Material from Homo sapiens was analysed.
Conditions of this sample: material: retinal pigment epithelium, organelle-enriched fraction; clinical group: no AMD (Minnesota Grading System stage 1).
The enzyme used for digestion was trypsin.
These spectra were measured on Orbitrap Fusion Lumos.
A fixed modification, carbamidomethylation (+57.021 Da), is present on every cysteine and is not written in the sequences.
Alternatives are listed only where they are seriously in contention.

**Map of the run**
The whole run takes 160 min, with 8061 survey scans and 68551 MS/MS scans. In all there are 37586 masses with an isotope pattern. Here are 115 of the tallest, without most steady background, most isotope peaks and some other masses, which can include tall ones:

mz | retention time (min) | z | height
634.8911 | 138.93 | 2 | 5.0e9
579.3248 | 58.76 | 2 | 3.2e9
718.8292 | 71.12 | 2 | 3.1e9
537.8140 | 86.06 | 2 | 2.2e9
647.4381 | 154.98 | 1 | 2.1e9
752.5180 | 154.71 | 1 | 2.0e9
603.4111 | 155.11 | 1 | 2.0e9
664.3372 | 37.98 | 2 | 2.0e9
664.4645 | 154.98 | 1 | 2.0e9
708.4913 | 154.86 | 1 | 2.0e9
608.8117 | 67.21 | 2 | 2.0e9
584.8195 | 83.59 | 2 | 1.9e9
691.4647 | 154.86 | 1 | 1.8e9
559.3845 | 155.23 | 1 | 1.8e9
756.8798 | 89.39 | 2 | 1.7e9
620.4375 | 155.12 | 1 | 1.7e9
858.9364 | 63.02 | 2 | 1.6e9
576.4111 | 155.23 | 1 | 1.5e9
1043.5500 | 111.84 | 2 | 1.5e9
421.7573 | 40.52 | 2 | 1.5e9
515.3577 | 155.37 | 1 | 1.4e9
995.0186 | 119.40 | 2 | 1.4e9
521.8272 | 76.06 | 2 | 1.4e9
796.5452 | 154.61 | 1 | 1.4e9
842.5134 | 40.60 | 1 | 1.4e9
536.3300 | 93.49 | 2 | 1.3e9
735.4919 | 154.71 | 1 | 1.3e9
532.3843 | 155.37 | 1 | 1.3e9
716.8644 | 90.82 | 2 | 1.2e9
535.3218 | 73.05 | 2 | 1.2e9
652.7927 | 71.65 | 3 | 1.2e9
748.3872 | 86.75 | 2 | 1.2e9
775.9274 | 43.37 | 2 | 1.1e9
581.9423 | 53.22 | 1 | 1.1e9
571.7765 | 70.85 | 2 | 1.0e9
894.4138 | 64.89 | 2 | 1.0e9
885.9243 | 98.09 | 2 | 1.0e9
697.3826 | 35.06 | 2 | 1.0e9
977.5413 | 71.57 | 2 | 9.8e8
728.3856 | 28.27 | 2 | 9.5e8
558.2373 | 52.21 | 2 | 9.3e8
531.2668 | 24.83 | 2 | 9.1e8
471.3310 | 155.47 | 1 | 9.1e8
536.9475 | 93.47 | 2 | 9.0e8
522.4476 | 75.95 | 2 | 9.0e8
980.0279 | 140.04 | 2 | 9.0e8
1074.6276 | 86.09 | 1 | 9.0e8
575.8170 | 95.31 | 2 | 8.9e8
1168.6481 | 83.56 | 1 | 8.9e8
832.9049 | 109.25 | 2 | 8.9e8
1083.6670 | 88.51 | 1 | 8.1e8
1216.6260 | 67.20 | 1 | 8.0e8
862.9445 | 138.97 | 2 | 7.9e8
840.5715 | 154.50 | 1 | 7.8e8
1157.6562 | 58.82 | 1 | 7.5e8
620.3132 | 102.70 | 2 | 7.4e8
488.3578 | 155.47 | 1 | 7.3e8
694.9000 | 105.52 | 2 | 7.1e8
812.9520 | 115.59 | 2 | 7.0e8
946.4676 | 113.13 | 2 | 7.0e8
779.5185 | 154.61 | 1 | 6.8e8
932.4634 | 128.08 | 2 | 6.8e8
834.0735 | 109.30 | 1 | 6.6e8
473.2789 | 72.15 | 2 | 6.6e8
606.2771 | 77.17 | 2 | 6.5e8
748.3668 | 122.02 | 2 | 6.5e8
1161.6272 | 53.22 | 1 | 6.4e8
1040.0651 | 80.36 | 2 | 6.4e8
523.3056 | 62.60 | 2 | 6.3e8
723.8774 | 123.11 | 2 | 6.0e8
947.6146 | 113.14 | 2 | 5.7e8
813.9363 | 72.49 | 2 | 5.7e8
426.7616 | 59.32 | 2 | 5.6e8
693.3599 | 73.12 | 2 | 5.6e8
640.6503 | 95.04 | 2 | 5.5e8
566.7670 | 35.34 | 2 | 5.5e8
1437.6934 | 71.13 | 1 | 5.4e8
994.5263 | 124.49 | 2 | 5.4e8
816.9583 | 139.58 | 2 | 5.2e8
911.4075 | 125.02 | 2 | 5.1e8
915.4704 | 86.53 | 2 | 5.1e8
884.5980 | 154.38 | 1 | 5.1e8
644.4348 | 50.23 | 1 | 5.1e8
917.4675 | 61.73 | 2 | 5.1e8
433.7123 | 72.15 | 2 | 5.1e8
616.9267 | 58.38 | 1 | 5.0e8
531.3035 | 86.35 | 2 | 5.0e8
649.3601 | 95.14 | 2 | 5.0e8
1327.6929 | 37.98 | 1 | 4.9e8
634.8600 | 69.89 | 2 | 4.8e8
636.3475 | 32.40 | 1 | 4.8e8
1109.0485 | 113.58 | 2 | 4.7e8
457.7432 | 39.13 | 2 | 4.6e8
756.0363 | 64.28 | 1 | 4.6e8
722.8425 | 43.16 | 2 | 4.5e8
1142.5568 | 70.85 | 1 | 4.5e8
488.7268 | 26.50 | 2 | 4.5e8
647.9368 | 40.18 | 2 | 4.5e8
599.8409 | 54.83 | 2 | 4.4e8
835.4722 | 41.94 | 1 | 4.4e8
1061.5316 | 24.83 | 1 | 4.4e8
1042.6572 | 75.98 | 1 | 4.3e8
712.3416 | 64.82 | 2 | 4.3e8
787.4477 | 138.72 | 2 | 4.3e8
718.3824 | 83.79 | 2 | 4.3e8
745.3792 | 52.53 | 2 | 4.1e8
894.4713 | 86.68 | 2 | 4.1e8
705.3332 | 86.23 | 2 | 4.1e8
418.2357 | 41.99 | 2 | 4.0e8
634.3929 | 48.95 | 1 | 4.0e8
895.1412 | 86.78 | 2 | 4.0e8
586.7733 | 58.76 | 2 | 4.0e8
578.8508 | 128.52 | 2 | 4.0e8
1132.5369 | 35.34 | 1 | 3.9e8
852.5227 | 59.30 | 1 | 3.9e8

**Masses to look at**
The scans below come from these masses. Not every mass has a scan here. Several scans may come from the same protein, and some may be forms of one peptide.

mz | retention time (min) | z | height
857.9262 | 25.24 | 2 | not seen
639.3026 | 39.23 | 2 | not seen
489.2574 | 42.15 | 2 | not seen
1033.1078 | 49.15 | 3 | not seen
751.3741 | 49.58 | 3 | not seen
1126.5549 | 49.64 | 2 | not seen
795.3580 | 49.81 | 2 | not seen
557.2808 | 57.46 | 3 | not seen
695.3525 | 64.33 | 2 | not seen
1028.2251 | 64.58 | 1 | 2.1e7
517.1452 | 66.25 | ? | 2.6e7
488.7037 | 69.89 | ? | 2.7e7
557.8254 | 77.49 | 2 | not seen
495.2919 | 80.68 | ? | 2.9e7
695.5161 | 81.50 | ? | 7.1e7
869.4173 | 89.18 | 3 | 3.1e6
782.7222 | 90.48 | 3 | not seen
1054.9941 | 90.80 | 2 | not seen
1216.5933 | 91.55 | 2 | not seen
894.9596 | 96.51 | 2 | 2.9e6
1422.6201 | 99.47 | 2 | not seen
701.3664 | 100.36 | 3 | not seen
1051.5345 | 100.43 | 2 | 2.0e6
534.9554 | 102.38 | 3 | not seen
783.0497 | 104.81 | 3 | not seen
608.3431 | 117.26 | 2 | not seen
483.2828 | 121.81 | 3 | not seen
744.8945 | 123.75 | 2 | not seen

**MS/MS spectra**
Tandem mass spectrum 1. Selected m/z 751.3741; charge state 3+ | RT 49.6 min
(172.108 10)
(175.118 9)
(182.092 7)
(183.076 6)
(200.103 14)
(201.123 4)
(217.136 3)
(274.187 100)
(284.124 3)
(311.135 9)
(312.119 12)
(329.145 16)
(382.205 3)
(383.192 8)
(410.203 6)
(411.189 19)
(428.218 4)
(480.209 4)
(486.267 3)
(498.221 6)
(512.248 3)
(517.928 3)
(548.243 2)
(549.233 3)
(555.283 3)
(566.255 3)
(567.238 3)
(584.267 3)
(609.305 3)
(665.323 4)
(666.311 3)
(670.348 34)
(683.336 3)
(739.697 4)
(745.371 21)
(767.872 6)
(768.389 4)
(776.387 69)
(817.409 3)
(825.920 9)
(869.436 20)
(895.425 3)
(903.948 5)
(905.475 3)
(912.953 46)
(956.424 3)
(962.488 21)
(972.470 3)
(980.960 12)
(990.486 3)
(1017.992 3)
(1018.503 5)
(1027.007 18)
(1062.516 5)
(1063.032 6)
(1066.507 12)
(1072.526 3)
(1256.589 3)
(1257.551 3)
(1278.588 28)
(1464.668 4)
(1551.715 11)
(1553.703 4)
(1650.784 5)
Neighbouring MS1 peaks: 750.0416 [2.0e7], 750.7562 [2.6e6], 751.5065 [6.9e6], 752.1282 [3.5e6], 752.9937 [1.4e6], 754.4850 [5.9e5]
Interpreted peaks: 175.118 = y1 +R | 274.187 = y2 +V | 486.267 = y4 +PD | 670.348 = y11^2 | 776.387 = y13^2 +PD | 825.920 = y14^2 +V | 869.436 = y15^2 +S | 912.953 = y16^2 +S | 962.488 = y17^2 +V | 1027.007 = y18^2 +E | 200.103 = b2 +QA | 329.145 = b3 +E | 428.218 = b4 +V | 1072.526 = y9-NH3 | 767.872 = y13-NH3^2 | 817.409 = y14-NH3^2 | 903.948 = y16-H2O^2 | 1018.503 = y18-NH3^2 | 182.092 = b2-H2O | 183.076 = b2-NH3 | 311.135 = b3-H2O | 312.119 = b3-NH3 | 410.203 = b4-H2O | 411.189 = b4-NH3 | 498.221 = b5-NH3 | 584.267 = b6-H2O | 683.336 = b7-H2O | 980.960 = b18-H2O^2 | 172.108 = a2 | 745.371 = prec-H2O^3
Potential peptides:
  QAEVSSVPDHLTSCVRPDVR (almost certain, 99%)

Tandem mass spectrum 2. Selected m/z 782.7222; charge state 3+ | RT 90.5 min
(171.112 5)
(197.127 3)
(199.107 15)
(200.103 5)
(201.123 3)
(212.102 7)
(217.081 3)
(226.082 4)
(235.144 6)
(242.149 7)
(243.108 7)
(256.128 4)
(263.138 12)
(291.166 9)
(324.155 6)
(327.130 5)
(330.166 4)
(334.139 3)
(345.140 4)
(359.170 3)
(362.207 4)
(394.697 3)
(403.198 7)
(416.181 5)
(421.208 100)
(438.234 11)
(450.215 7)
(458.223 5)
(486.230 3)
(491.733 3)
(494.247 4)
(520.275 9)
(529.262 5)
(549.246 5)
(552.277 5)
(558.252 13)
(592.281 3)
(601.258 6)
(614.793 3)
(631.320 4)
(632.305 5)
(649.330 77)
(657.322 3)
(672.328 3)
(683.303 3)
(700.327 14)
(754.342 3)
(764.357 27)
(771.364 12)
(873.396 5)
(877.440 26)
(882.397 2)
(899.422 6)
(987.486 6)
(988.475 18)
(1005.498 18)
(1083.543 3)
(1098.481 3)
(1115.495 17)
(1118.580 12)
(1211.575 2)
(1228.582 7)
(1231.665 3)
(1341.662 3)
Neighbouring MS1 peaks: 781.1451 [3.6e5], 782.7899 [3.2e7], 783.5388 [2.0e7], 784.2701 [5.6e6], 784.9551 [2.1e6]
Interpreted peaks: 291.166 = y3 +GSK | 438.234 = y4 +F | 552.277 = y5 +N | 649.330 = y6 +P | 764.357 = y7 +D | 877.440 = y8 +I | 1005.498 = y9 +Q | 1118.580 = y10 +L | 1231.665 = y11 +L | 988.475 = y18^2 | 243.108 = b2 +NQ | 486.230 = b4 +KD | 601.258 = b5 +D | 700.327 = b6 +V | 771.364 = b7 +A | 899.422 = b8 +Q | 450.215 = b8^2 | 1115.495 = b10 +TD | 558.252 = b10^2 | 1228.582 = b11 +L | 614.793 = b11^2 | 1341.662 = b12 +L | 421.208 = y4-NH3 | 631.320 = y6-H2O | 632.305 = y6-NH3 | 987.486 = y9-H2O | 494.247 = y9-H2O^2 | 226.082 = b2-NH3 | 683.303 = b6-NH3 | 754.342 = b7-NH3 | 882.397 = b8-NH3 | 491.733 = b9-H2O^2 | 549.246 = b10-H2O^2 | 672.328 = a6 | 171.112 = int(VA) | 200.103 = int(AQ) | 212.102 = int(PN) | 217.081 = int(TD) | 242.149 = int(LQ) | 327.130 = int(DPN) | 330.166 = int(TDL) | 345.140 = int(QTD) | 359.170 = int(PNF) | 416.181 = int(AQTD) | 458.223 = int(KDDV)
Potential peptides:
  NQKDDVAQTDLLQIDPNFGSK (almost certain, 99%)

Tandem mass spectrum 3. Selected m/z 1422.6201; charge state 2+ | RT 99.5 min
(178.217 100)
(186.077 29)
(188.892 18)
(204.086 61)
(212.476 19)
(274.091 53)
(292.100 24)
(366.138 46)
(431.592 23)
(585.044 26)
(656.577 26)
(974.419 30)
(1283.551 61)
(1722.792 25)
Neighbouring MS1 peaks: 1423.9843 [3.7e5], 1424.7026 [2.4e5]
Interpreted peaks: 974.419 = y8 | 1283.551 = y11 +PPD
Potential peptides:
  DISPEDYIDTESPVPPDPEQPDCTK (about even, 60%)

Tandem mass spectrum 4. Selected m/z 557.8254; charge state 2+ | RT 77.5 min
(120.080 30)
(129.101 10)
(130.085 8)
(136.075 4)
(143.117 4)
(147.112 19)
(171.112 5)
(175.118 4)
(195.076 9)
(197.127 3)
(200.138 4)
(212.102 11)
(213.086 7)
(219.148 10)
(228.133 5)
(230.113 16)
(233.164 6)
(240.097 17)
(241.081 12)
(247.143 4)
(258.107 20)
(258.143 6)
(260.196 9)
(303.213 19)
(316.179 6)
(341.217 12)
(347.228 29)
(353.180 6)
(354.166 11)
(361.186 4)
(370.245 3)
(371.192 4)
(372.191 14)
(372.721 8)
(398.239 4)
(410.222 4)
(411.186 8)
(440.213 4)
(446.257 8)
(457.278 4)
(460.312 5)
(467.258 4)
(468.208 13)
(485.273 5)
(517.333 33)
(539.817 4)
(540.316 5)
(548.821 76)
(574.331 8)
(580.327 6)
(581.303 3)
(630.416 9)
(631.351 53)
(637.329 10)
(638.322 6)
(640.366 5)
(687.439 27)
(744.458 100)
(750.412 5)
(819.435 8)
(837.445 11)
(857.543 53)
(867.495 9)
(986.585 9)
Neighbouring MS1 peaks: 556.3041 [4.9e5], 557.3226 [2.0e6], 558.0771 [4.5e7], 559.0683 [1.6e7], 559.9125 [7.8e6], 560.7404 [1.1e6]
Interpreted peaks: 147.112 = y1 +K | 260.196 = y2 +I | 347.228 = y3 +S | 460.312 = y4 +I | 517.333 = y5 +G | 630.416 = y6 +L | 687.439 = y7 +G | 744.458 = y8 +G | 857.543 = y9 +L | 986.585 = y10 +E | 258.107 = b2 +QE | 371.192 = b3 +L | 129.101 = y1-H2O | 130.085 = y1-NH3 | 240.097 = b2-H2O | 241.081 = b2-NH3 | 353.180 = b3-H2O | 354.166 = b3-NH3 | 411.186 = b4-NH3 | 468.208 = b5-NH3 | 637.329 = b7-H2O | 750.412 = b8-H2O | 837.445 = b9-H2O | 230.113 = a2 | 548.821 = prec-H2O^2 | 143.117 = int(LG-CO) | 171.112 = int(LG) | 228.133 = int(LGG) | 258.143 = int(GIS) | 341.217 = int(LGGL)
Potential peptides:
  QELGGLGISIK (almost certain, 99%)

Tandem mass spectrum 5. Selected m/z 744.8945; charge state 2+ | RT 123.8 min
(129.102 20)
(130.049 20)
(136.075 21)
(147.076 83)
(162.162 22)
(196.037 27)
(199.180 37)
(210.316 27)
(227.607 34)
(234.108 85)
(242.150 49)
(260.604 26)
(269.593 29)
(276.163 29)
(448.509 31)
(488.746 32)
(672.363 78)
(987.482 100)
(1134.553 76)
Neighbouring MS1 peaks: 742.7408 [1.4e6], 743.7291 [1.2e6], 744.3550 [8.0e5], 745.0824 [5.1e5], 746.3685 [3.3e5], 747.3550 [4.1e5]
Interpreted peaks: 276.163 = y2 +TR | 672.363 = y6 | 987.482 = y8 +WE | 1134.553 = y9 +F | 199.180 = a2
Potential peptides:
  LLQFWEPLGETR (highly likely, 90%)

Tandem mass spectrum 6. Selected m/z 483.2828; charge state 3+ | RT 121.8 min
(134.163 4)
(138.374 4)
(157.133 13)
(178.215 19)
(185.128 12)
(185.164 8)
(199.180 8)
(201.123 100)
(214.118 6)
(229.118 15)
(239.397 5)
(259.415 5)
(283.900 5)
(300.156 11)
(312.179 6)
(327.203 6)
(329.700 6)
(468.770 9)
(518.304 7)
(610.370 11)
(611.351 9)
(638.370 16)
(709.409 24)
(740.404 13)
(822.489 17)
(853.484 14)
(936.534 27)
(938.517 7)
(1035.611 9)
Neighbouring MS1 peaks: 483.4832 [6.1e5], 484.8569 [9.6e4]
Interpreted peaks: 312.179 = y2 +HR | 638.370 = y5 +NVL | 709.409 = y6 +A | 822.489 = y7 +L | 936.534 = y8 +N | 468.770 = y8^2 | 1035.611 = y9 +V | 518.304 = y9^2 | 610.370 = y11^2 +AL | 229.118 = b2 +DI | 300.156 = b3 +A | 201.123 = a2 | 157.133 = int(IA-CO) | 185.128 = int(IA) | 214.118 = int(VN) | 327.203 = int(LVN)
Potential peptides:
  DIALVNLANVLHR (almost certain, 99%)

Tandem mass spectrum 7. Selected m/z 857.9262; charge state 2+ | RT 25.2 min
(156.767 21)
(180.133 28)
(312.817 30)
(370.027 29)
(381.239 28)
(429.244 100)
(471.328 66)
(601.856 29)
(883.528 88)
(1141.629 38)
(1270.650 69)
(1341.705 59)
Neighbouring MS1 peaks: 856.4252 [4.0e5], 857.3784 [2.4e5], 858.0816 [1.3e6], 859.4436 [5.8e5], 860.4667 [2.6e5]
Interpreted peaks: 471.328 = y4 | 883.528 = y8 | 1141.629 = y10 +EE | 1270.650 = y11 +E | 1341.705 = y12 +A
Potential peptides:
  SASQAEEEPSVEPVKK (highly likely, 90%)

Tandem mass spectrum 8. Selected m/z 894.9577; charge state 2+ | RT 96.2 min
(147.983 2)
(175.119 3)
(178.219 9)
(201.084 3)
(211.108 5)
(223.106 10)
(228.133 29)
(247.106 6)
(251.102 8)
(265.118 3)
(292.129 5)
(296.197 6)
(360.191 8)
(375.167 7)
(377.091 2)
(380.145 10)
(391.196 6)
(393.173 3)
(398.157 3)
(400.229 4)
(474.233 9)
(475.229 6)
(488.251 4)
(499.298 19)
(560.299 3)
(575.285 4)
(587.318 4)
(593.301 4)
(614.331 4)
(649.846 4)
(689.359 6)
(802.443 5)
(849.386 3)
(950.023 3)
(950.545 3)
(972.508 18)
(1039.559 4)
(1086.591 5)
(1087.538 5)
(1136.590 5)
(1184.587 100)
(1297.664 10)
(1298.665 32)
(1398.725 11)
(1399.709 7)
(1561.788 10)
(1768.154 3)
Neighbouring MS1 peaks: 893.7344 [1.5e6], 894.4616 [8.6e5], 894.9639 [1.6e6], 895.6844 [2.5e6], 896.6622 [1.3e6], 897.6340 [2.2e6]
Interpreted peaks: 175.119 = y1 +R | 400.229 = y4 +GPA | 499.298 = y5 +V | 614.331 = y6 +D | 972.508 = y10 | 1087.538 = y11 +D | 1184.587 = y12 +P | 1297.664 = y13 +L | 1398.725 = y14 +T | 1561.788 = y15 +Y | 228.133 = b2 +VQ | 391.196 = b3 +Y | 211.108 = b2-NH3 | 474.233 = b4-H2O | 587.318 = b5-H2O | 247.106 = int(YT-H2O) | 265.118 = int(YT) | 292.129 = int(QY)
Potential peptides:
  VQYTLPDGSTLDVGPAR (almost certain, 99%)

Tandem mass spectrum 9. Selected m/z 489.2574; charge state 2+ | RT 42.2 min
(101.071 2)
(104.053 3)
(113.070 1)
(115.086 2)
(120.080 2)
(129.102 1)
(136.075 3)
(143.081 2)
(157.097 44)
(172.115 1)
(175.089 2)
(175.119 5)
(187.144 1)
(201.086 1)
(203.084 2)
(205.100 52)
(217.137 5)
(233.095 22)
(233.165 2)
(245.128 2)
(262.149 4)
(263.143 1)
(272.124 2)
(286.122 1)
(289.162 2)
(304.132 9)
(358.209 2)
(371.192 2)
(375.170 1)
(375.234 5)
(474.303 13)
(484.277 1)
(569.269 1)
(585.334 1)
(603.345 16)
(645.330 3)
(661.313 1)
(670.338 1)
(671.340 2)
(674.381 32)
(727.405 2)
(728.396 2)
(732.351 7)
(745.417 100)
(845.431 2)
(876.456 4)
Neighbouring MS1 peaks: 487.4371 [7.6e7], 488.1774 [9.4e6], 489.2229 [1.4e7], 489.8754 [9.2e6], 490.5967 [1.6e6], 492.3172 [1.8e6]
Interpreted peaks: 175.119 = y1 +R | 262.149 = y2 +S | 375.234 = y3 +L | 474.303 = y4 +V | 603.345 = y5 +E | 674.381 = y6 +A | 745.417 = y7 +A | 876.456 = y8 +M | 233.095 = b2 +TM | 304.132 = b3 +A | 375.170 = b4 +A | 358.209 = y3-NH3 | 585.334 = y5-H2O | 727.405 = y7-H2O | 728.396 = y7-NH3 | 286.122 = b3-H2O | 205.100 = a2 | 115.086 = int(AA-CO) | 143.081 = int(AA) | 175.089 = int(MA-CO) | 201.086 = int(AE) | 203.084 = int(MA) | 272.124 = int(AAE) | 371.192 = int(AAEV) | 104.053 = imm M
Potential peptides:
  TMAAEVLSR (almost certain, 99%)

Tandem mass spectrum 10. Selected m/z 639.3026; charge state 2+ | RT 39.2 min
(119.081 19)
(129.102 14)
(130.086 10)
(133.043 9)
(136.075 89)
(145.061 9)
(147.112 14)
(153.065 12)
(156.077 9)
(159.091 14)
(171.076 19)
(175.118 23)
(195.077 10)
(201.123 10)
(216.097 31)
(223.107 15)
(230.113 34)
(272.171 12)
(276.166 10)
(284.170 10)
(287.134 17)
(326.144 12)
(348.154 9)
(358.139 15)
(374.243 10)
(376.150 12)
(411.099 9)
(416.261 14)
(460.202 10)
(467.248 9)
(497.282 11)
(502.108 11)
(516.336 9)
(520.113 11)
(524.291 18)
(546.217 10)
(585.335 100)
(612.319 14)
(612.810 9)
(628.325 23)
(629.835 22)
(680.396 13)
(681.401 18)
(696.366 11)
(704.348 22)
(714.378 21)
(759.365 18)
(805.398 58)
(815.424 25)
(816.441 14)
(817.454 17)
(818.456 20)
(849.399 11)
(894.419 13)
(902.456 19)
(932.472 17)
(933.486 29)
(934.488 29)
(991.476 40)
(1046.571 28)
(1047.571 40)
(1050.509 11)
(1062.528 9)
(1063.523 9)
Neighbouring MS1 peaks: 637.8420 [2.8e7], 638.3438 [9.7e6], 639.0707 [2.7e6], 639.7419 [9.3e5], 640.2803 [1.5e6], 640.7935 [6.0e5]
Interpreted peaks: 147.112 = y1 +K | 374.243 = y3 +NL | 585.335 = y5 +PN | 714.378 = y6 +E | 815.424 = y7 +T | 902.456 = y8 +S | 376.150 = b3 +Q[-17.0265]TY | 129.102 = y1-H2O | 130.086 = y1-NH3 | 696.366 = y6-H2O | 195.077 = b2-H2O | 358.139 = b3-H2O | 546.217 = b5-H2O | 348.154 = a3 | 326.144 = int(PNN) | 136.075 = imm Y
Potential peptides:
  Q[-17.0265]TYSTEPNNLK (more likely than not, 70%)

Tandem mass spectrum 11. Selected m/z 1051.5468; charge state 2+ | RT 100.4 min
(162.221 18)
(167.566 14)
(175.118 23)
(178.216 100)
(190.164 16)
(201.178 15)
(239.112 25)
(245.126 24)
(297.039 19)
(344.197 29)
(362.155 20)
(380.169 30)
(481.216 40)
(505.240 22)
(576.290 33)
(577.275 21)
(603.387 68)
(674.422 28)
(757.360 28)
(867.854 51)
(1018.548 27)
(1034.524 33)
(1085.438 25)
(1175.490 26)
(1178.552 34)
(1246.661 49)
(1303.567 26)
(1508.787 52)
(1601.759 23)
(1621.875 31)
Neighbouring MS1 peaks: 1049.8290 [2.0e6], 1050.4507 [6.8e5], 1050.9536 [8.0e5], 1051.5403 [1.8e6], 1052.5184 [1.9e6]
Interpreted peaks: 603.387 = y5 | 674.422 = y6 +A | 1018.548 = y9 +TNE | 1246.661 = y11 +EV | 1508.787 = y13 +YV | 1621.875 = y14 +L | 380.169 = b3 +NQH | 481.216 = b4 +T | 757.360 = b6 +LY | 362.155 = b3-H2O | 576.290 = b5-H2O | 577.275 = b5-NH3 | 239.112 = int(HT) | 245.126 = int(PF) | 344.197 = int(PFV)
Potential peptides:
  NQHTLYVEVTNEAPFVLK (highly likely, 90%)

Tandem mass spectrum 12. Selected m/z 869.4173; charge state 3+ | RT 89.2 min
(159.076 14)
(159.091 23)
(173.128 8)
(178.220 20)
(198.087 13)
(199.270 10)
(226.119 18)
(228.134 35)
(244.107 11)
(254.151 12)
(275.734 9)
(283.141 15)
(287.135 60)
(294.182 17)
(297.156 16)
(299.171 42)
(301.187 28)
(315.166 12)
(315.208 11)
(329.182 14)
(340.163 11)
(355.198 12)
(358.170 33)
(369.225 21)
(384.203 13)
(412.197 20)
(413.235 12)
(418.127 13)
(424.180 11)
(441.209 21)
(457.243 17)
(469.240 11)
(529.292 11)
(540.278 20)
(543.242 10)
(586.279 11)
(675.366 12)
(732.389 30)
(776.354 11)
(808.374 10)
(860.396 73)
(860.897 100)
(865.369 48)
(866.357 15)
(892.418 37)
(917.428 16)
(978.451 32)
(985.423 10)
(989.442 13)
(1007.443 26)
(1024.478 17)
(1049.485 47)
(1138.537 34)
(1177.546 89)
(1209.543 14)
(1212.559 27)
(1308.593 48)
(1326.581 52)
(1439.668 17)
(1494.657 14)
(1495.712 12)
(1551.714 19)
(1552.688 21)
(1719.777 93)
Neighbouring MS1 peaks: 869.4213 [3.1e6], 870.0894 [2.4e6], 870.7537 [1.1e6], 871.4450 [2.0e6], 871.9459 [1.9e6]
Interpreted peaks: nothing assigned
Potential peptides: unassigned

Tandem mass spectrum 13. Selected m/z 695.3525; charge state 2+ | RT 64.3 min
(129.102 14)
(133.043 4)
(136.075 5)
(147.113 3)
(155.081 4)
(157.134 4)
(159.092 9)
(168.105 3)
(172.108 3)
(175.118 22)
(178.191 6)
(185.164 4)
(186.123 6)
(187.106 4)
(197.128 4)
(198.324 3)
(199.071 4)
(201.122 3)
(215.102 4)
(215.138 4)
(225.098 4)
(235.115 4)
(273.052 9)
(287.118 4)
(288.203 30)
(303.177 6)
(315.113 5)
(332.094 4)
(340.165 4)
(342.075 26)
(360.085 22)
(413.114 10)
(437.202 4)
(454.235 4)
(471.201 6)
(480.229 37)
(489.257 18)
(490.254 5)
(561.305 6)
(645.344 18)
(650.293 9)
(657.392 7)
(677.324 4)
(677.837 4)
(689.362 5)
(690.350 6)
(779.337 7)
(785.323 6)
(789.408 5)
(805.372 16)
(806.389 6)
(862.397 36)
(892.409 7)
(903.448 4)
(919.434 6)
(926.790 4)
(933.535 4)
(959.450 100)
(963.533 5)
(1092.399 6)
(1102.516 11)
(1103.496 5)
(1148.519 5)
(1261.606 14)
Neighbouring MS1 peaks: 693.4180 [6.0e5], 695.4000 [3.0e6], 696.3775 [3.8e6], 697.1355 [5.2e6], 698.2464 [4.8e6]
Interpreted peaks: 175.118 = y1 +R | 288.203 = y2 +I | 561.305 = y5 +TGD | 690.350 = y6 +E | 789.408 = y7 +V | 1148.519 = y10 +D[-18.0106]DF | 1261.606 = y11 +L | 454.235 = b4 | 1102.516 = b10 | 919.434 = y8-NH3 | 437.202 = b4-NH3
Potential peptides:
  KLD[-18.0106]DFVETGDIR (about even, 45%)
  KLDD[-18.0106]FVETGDIR (about even, 45%)
Localization is not certain.

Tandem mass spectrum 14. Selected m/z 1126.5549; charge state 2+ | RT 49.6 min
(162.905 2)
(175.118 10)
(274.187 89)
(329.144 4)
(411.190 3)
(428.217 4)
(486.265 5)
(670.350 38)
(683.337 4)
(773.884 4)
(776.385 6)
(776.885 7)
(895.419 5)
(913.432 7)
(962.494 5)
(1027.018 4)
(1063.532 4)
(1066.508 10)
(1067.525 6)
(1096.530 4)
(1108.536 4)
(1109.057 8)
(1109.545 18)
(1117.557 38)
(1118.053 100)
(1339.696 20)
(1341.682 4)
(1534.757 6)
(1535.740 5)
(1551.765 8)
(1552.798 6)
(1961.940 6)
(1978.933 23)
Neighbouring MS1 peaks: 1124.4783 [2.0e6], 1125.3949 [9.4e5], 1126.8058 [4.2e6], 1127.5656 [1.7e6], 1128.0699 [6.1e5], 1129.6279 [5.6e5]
Same neutral mass as scan 1, at another charge and at about the same time. The peaks in common include scan 1's b4, y1, y2, y4, y11^2, y13^2, y17^2 and y18^2.
Interpreted peaks: 175.118 = y1 +R | 274.187 = y2 +V | 486.265 = y4 +PD | 1339.696 = y11 | 670.350 = y11^2 | 1551.765 = y13 +PD | 776.385 = y13^2 | 962.494 = y17^2 | 1027.018 = y18^2 +E | 329.144 = b3 +QAE | 428.217 = b4 +V | 913.432 = b9 | 1978.933 = b18 | 1534.757 = y13-NH3 | 411.190 = b4-NH3 | 683.337 = b7-H2O | 895.419 = b9-H2O | 1961.940 = b18-NH3 | 1117.557 = prec-H2O^2 | 1118.053 = prec-NH3^2 | 776.885 = y13^2 isotope
Potential peptides:
  QAEVSSVPDHLTSCVRPDVR (highly likely, 90%)

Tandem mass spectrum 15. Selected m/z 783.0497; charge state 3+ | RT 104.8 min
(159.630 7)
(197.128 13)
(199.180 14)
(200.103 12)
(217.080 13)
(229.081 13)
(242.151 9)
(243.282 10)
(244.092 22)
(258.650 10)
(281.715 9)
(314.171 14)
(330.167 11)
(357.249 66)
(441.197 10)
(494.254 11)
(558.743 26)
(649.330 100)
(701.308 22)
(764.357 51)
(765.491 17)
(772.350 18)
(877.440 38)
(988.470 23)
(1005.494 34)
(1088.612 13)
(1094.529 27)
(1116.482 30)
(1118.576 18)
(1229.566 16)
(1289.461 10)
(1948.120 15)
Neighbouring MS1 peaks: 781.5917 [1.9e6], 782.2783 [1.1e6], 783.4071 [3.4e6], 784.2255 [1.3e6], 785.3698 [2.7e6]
Relative to scan 2, the neutral mass is about 0.98 Da heavier. Shared peaks include that scan's y6, y7, y8, y9, y10 and y18^2. Moved by the same mass, divided by the ion's charge: scan 2's b2 to 244.092, b6 to 701.308, b7 to 772.350, b10 to 1116.482, b10^2 to 558.743.
Interpreted peaks: 649.330 = y6 | 764.357 = y7 +D | 877.440 = y8 +I | 1005.494 = y9 +Q | 1118.576 = y10 +L | 988.470 = y18^2 | 244.092 = b2 +N[+0.9840]Q | 701.308 = b6 | 772.350 = b7 +A | 1116.482 = b10 +QTD | 558.743 = b10^2 | 1229.566 = b11 +L | 494.254 = y9-H2O^2 | 200.103 = int(AQ) | 217.080 = int(TD) | 242.151 = int(LQ) | 330.167 = int(TDL)
Potential peptides:
  N[+0.9840]QKDDVAQTDLLQIDPNFGSK (more likely than not, 80%)
  NQ[+0.9840]KDDVAQTDLLQIDPNFGSK (less likely, 15%)
Localization is not certain.

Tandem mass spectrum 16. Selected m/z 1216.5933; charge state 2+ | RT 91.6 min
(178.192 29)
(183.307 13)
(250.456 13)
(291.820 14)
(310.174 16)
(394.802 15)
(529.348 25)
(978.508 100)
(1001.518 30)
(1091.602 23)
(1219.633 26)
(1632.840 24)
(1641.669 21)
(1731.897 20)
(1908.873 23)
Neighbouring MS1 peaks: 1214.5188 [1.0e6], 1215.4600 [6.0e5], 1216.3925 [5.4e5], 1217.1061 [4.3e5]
Interpreted peaks: 978.508 = y9 | 1091.602 = y10 +L | 1219.633 = y11 +Q | 1632.840 = y15 | 1731.897 = y16 +V
Potential peptides:
  [+42.0106]-MEEPTAVEGQVQLPSPHQGSLR (about even, 60%)

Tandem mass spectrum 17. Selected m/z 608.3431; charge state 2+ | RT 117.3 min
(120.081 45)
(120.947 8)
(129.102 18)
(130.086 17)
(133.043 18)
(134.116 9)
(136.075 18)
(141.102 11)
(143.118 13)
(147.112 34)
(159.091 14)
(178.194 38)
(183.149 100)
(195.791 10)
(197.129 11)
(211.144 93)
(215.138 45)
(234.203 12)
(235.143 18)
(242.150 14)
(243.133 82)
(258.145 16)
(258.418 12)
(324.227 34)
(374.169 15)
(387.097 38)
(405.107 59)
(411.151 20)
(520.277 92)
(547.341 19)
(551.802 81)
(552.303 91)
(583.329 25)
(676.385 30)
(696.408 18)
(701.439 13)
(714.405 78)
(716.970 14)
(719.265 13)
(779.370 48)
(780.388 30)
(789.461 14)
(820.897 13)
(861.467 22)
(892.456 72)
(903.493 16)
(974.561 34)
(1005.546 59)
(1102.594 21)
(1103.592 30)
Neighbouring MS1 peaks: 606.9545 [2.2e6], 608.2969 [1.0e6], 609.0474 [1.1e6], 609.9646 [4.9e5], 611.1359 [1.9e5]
Interpreted peaks: 147.112 = y1 +K | 520.277 = y4 +PFE | 779.370 = y6 +CV | 892.456 = y7 +L | 1005.546 = y8 +L | 1102.594 = y9 +P | 551.802 = y9^2 | 211.144 = b2 +IP | 324.227 = b3 +L | 696.408 = b6 +LCV | 129.102 = y1-H2O | 130.086 = y1-NH3 | 258.145 = y2-H2O | 183.149 = a2 | 197.129 = int(VP) | 374.169 = int(PFE) | 583.329 = int(PLLCV) | 120.081 = imm F | 133.043 = imm C(cam) | 552.303 = y9^2 isotope
Potential peptides:
  IPLLCVPFEK (almost certain, 99%)

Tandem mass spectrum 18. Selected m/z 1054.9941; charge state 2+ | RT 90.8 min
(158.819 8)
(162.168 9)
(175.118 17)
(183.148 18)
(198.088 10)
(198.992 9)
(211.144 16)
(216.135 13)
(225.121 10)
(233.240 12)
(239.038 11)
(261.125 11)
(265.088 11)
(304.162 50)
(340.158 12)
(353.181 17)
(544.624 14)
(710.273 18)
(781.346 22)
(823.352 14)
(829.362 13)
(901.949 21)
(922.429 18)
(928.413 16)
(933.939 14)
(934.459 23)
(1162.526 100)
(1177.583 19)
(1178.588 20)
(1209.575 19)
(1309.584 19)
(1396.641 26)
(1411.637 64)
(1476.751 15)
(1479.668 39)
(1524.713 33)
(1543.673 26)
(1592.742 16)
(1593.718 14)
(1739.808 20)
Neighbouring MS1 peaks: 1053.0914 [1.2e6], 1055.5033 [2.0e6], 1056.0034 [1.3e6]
Interpreted peaks: 175.118 = y1 +R | 304.162 = y2 +E | 781.346 = y6 | 928.413 = y7 +F | 1162.526 = y9 +PH | 1309.584 = y10 +F | 1396.641 = y11 +S | 1543.673 = y12 +M[+15.9949] | 933.939 = y15^2 +PII | 340.158 = b4 | 1479.668 = y12-CH4SO | 1592.742 = y13-CH4SO | 901.949 = y15-CH4SO^2
Potential peptides:
  NGAPIIM[+15.9949]SFPHFYQADER (almost certain, 99%)

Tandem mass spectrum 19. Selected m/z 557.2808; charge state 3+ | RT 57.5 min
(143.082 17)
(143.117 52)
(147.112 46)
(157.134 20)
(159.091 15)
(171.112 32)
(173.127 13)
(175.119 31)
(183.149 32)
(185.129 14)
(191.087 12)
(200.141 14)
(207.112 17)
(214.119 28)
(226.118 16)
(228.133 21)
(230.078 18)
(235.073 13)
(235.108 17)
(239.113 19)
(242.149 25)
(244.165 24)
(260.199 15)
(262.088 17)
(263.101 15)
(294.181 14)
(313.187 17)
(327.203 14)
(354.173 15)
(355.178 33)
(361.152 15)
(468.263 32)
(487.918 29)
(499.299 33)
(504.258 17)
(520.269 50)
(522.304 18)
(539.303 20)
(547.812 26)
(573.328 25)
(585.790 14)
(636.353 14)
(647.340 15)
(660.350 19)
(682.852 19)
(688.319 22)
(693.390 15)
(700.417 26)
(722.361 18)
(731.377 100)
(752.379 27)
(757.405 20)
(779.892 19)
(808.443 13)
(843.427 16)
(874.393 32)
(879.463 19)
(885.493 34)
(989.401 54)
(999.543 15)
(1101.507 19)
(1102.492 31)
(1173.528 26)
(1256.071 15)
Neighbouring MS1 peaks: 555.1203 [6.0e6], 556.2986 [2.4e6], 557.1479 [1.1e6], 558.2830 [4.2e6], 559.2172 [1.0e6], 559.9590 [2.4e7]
Interpreted peaks: 175.119 = y1 +R | 688.319 = y6 | 989.401 = y9 +DGE | 1102.492 = y10 +L | 1173.528 = y11 +A | 171.112 = b2 +AV | 242.149 = b3 +A | 313.187 = b4 +A | 143.117 = a2 | 214.119 = int(AAA) | 327.203 = int(AAAL)
Potential peptides:
  AVAAALALDGESTMGHR (almost certain, 99%)

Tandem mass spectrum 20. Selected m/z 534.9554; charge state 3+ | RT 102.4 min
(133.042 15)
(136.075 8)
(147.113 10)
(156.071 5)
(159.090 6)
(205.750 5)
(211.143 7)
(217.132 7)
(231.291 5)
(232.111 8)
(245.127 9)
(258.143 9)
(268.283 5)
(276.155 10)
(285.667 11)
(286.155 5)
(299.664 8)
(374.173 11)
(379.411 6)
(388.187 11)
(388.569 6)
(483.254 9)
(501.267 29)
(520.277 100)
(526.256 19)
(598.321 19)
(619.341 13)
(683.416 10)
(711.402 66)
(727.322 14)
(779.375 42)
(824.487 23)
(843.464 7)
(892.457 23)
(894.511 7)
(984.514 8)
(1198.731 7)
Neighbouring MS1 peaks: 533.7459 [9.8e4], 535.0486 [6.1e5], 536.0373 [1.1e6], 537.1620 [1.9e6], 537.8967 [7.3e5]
Against scan 17, the neutral mass is about 387.17 Da heavier. Recurring here: scan 17's y1, y4, y6 and y7. Shifted by that mass: that scan's b2 to 598.321 (b6 here), b3 to 711.402 (b7 here).
Interpreted peaks: 147.113 = y1 +K | 276.155 = y2 +E | 520.277 = y4 +PF | 619.341 = y5 +V | 779.375 = y6 +C | 892.457 = y7 +L | 388.187 = b4 | 501.267 = b5 +I | 598.321 = b6 +P | 299.664 = b6^2 | 711.402 = b7 +L | 824.487 = b8 +L | 984.514 = b9 +C | 258.143 = y2-H2O | 483.254 = b5-H2O | 211.143 = int(IP) | 217.132 = int(PF-CO) | 245.127 = int(PF) | 374.173 = int(PFE) | 133.042 = imm C(cam)
Potential peptides:
  SGDKIPLLCVPFEK (almost certain, 99%)

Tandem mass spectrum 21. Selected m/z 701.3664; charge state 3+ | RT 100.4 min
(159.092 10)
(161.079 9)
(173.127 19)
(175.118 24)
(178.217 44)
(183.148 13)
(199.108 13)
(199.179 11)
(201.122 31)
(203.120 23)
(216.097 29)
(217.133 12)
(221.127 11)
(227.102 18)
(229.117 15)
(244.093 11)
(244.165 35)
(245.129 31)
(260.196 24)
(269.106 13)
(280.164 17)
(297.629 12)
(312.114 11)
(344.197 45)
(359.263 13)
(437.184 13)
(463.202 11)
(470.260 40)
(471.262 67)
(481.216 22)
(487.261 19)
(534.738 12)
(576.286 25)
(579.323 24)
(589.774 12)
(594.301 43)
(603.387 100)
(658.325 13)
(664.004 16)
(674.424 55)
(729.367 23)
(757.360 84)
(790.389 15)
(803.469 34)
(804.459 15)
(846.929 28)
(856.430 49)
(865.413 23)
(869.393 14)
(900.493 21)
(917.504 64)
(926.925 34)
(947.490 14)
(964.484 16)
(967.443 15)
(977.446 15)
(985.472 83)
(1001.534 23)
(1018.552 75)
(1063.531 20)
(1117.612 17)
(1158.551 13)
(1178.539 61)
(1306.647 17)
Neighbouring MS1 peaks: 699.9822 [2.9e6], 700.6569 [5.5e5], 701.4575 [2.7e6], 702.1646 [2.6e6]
Same neutral mass as scan 11, in a different charge state and at about the same time. Recurring here: scan 11's b4, b6, y5, y6 and y9.
Interpreted peaks: 260.196 = y2 +LK | 359.263 = y3 +V | 603.387 = y5 +PF | 674.424 = y6 +A | 803.469 = y7 +E | 917.504 = y8 +N | 1018.552 = y9 +T | 1117.612 = y10 +V | 481.216 = b4 | 594.301 = b5 +L | 757.360 = b6 +Y | 856.430 = b7 +V | 985.472 = b8 +E | 900.493 = y8-NH3 | 1001.534 = y9-NH3 | 463.202 = b4-H2O | 576.286 = b5-H2O | 729.367 = a6 | 173.127 = int(VT-CO) | 201.122 = int(VT) | 216.097 = int(TN) | 217.133 = int(PF-CO) | 229.117 = int(VE) | 244.093 = int(NE) | 245.129 = int(PF) | 344.197 = int(PFV)
Potential peptides:
  NQHTLYVEVTNEAPFVLK (almost certain, 99%)

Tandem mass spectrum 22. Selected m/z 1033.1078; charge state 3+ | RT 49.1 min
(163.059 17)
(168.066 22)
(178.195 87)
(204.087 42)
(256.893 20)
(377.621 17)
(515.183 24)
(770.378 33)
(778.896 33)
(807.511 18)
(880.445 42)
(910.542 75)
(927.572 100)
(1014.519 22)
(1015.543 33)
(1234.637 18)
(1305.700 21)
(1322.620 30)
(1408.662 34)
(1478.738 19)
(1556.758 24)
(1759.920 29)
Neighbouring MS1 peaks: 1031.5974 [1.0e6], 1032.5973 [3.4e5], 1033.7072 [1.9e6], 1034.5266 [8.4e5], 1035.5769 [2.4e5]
Interpreted peaks: nothing assigned
Potential peptides: none found

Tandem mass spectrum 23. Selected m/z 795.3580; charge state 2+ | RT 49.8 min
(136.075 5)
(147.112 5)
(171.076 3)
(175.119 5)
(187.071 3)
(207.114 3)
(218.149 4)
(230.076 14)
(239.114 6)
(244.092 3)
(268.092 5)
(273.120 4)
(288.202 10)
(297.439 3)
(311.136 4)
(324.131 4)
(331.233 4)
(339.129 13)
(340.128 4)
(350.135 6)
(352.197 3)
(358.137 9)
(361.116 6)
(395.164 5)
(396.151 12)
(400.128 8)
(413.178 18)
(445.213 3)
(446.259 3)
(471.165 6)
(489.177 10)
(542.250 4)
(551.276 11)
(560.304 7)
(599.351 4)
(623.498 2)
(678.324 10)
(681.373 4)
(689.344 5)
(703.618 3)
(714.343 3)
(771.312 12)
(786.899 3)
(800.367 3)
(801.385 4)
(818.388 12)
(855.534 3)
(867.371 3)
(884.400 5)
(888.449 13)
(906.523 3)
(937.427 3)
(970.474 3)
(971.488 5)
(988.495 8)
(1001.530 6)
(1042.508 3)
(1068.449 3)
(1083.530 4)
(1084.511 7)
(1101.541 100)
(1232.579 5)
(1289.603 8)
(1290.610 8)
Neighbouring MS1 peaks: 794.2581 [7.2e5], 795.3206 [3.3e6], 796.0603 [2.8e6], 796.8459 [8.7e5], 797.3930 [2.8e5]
Interpreted peaks: 147.112 = y1 +K | 218.149 = y2 +A | 331.233 = y3 +L | 446.259 = y4 +D | 560.304 = y5 +N | 689.344 = y6 +E | 818.388 = y7 +E | 988.495 = y9 +GI | 1101.541 = y10 +P[+15.9949] | 551.276 = y10^2 | 1232.579 = y11 +M | 1289.603 = y12 +G | 230.076 = b3 +GGD | 358.137 = b5 +AG | 489.177 = b6 +M | 970.474 = y9-H2O | 1083.530 = y10-H2O | 1084.511 = y10-NH3 | 340.128 = b5-H2O | 471.165 = b6-H2O | 171.076 = int(P[+15.9949]G) | 187.071 = int(DA) | 244.092 = int(EN) | 1290.610 = y12 isotope
Potential peptides:
  GGDAGMP[+15.9949]GIEENDLAK (almost certain, 99%)

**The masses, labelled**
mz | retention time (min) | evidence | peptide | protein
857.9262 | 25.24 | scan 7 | SASQAEEEPSVEPVKK | CACNB2
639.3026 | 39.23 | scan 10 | Q[-17.0265]TYSTEPNNLK (uncertain) | RPL28, if the peptide is right
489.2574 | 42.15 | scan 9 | TMAAEVLSR | NCLN
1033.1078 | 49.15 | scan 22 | not assigned | -
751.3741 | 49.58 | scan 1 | QAEVSSVPDHLTSCVRPDVR | ENPP2
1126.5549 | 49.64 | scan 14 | QAEVSSVPDHLTSCVRPDVR | ENPP2
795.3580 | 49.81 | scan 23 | GGDAGMP[+15.9949]GIEENDLAK | GOLM2
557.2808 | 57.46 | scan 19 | AVAAALALDGESTMGHR | TMEM169
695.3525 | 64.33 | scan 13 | KLD[-18.0106]DFVETGDIR (site uncertain) | SCARB2
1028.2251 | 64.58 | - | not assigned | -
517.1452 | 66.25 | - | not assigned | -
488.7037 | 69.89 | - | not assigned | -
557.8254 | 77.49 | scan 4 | QELGGLGISIK | SNTB1
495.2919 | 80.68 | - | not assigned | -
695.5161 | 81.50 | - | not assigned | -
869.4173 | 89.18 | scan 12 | not assigned | -
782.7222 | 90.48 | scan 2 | NQKDDVAQTDLLQIDPNFGSK | SLC3A2
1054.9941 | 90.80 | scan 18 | NGAPIIM[+15.9949]SFPHFYQADER | SCARB2
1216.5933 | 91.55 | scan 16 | [+42.0106]-MEEPTAVEGQVQLPSPHQGSLR (uncertain) | TMEM169, if the peptide is right
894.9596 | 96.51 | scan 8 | VQYTLPDGSTLDVGPAR | ACTR1B
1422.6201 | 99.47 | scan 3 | DISPEDYIDTESPVPPDPEQPDCTK (uncertain) | TTC17, if the peptide is right
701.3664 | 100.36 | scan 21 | NQHTLYVEVTNEAPFVLK | CDH3
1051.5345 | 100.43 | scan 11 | NQHTLYVEVTNEAPFVLK | CDH3
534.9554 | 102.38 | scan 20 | SGDKIPLLCVPFEK | TRAPPC9
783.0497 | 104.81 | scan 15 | N[+0.9840]QKDDVAQTDLLQIDPNFGSK (site uncertain) | SLC3A2
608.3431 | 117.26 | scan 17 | IPLLCVPFEK | TRAPPC9
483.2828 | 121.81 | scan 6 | DIALVNLANVLHR | TTC17
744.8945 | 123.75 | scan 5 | LLQFWEPLGETR | XYLT2

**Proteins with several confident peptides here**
- Scans 13 and 18: 2 peptides of Lysosome membrane protein 2 (SCARB2, Q14108). These scans cover residues 331-348 and 391-402 of its 478 residues.
- Scans 17 and 20: 2 peptides of Trafficking protein particle complex subunit 9 (TRAPPC9, Q96Q05). These scans cover residues 171-184 of its 1148 residues.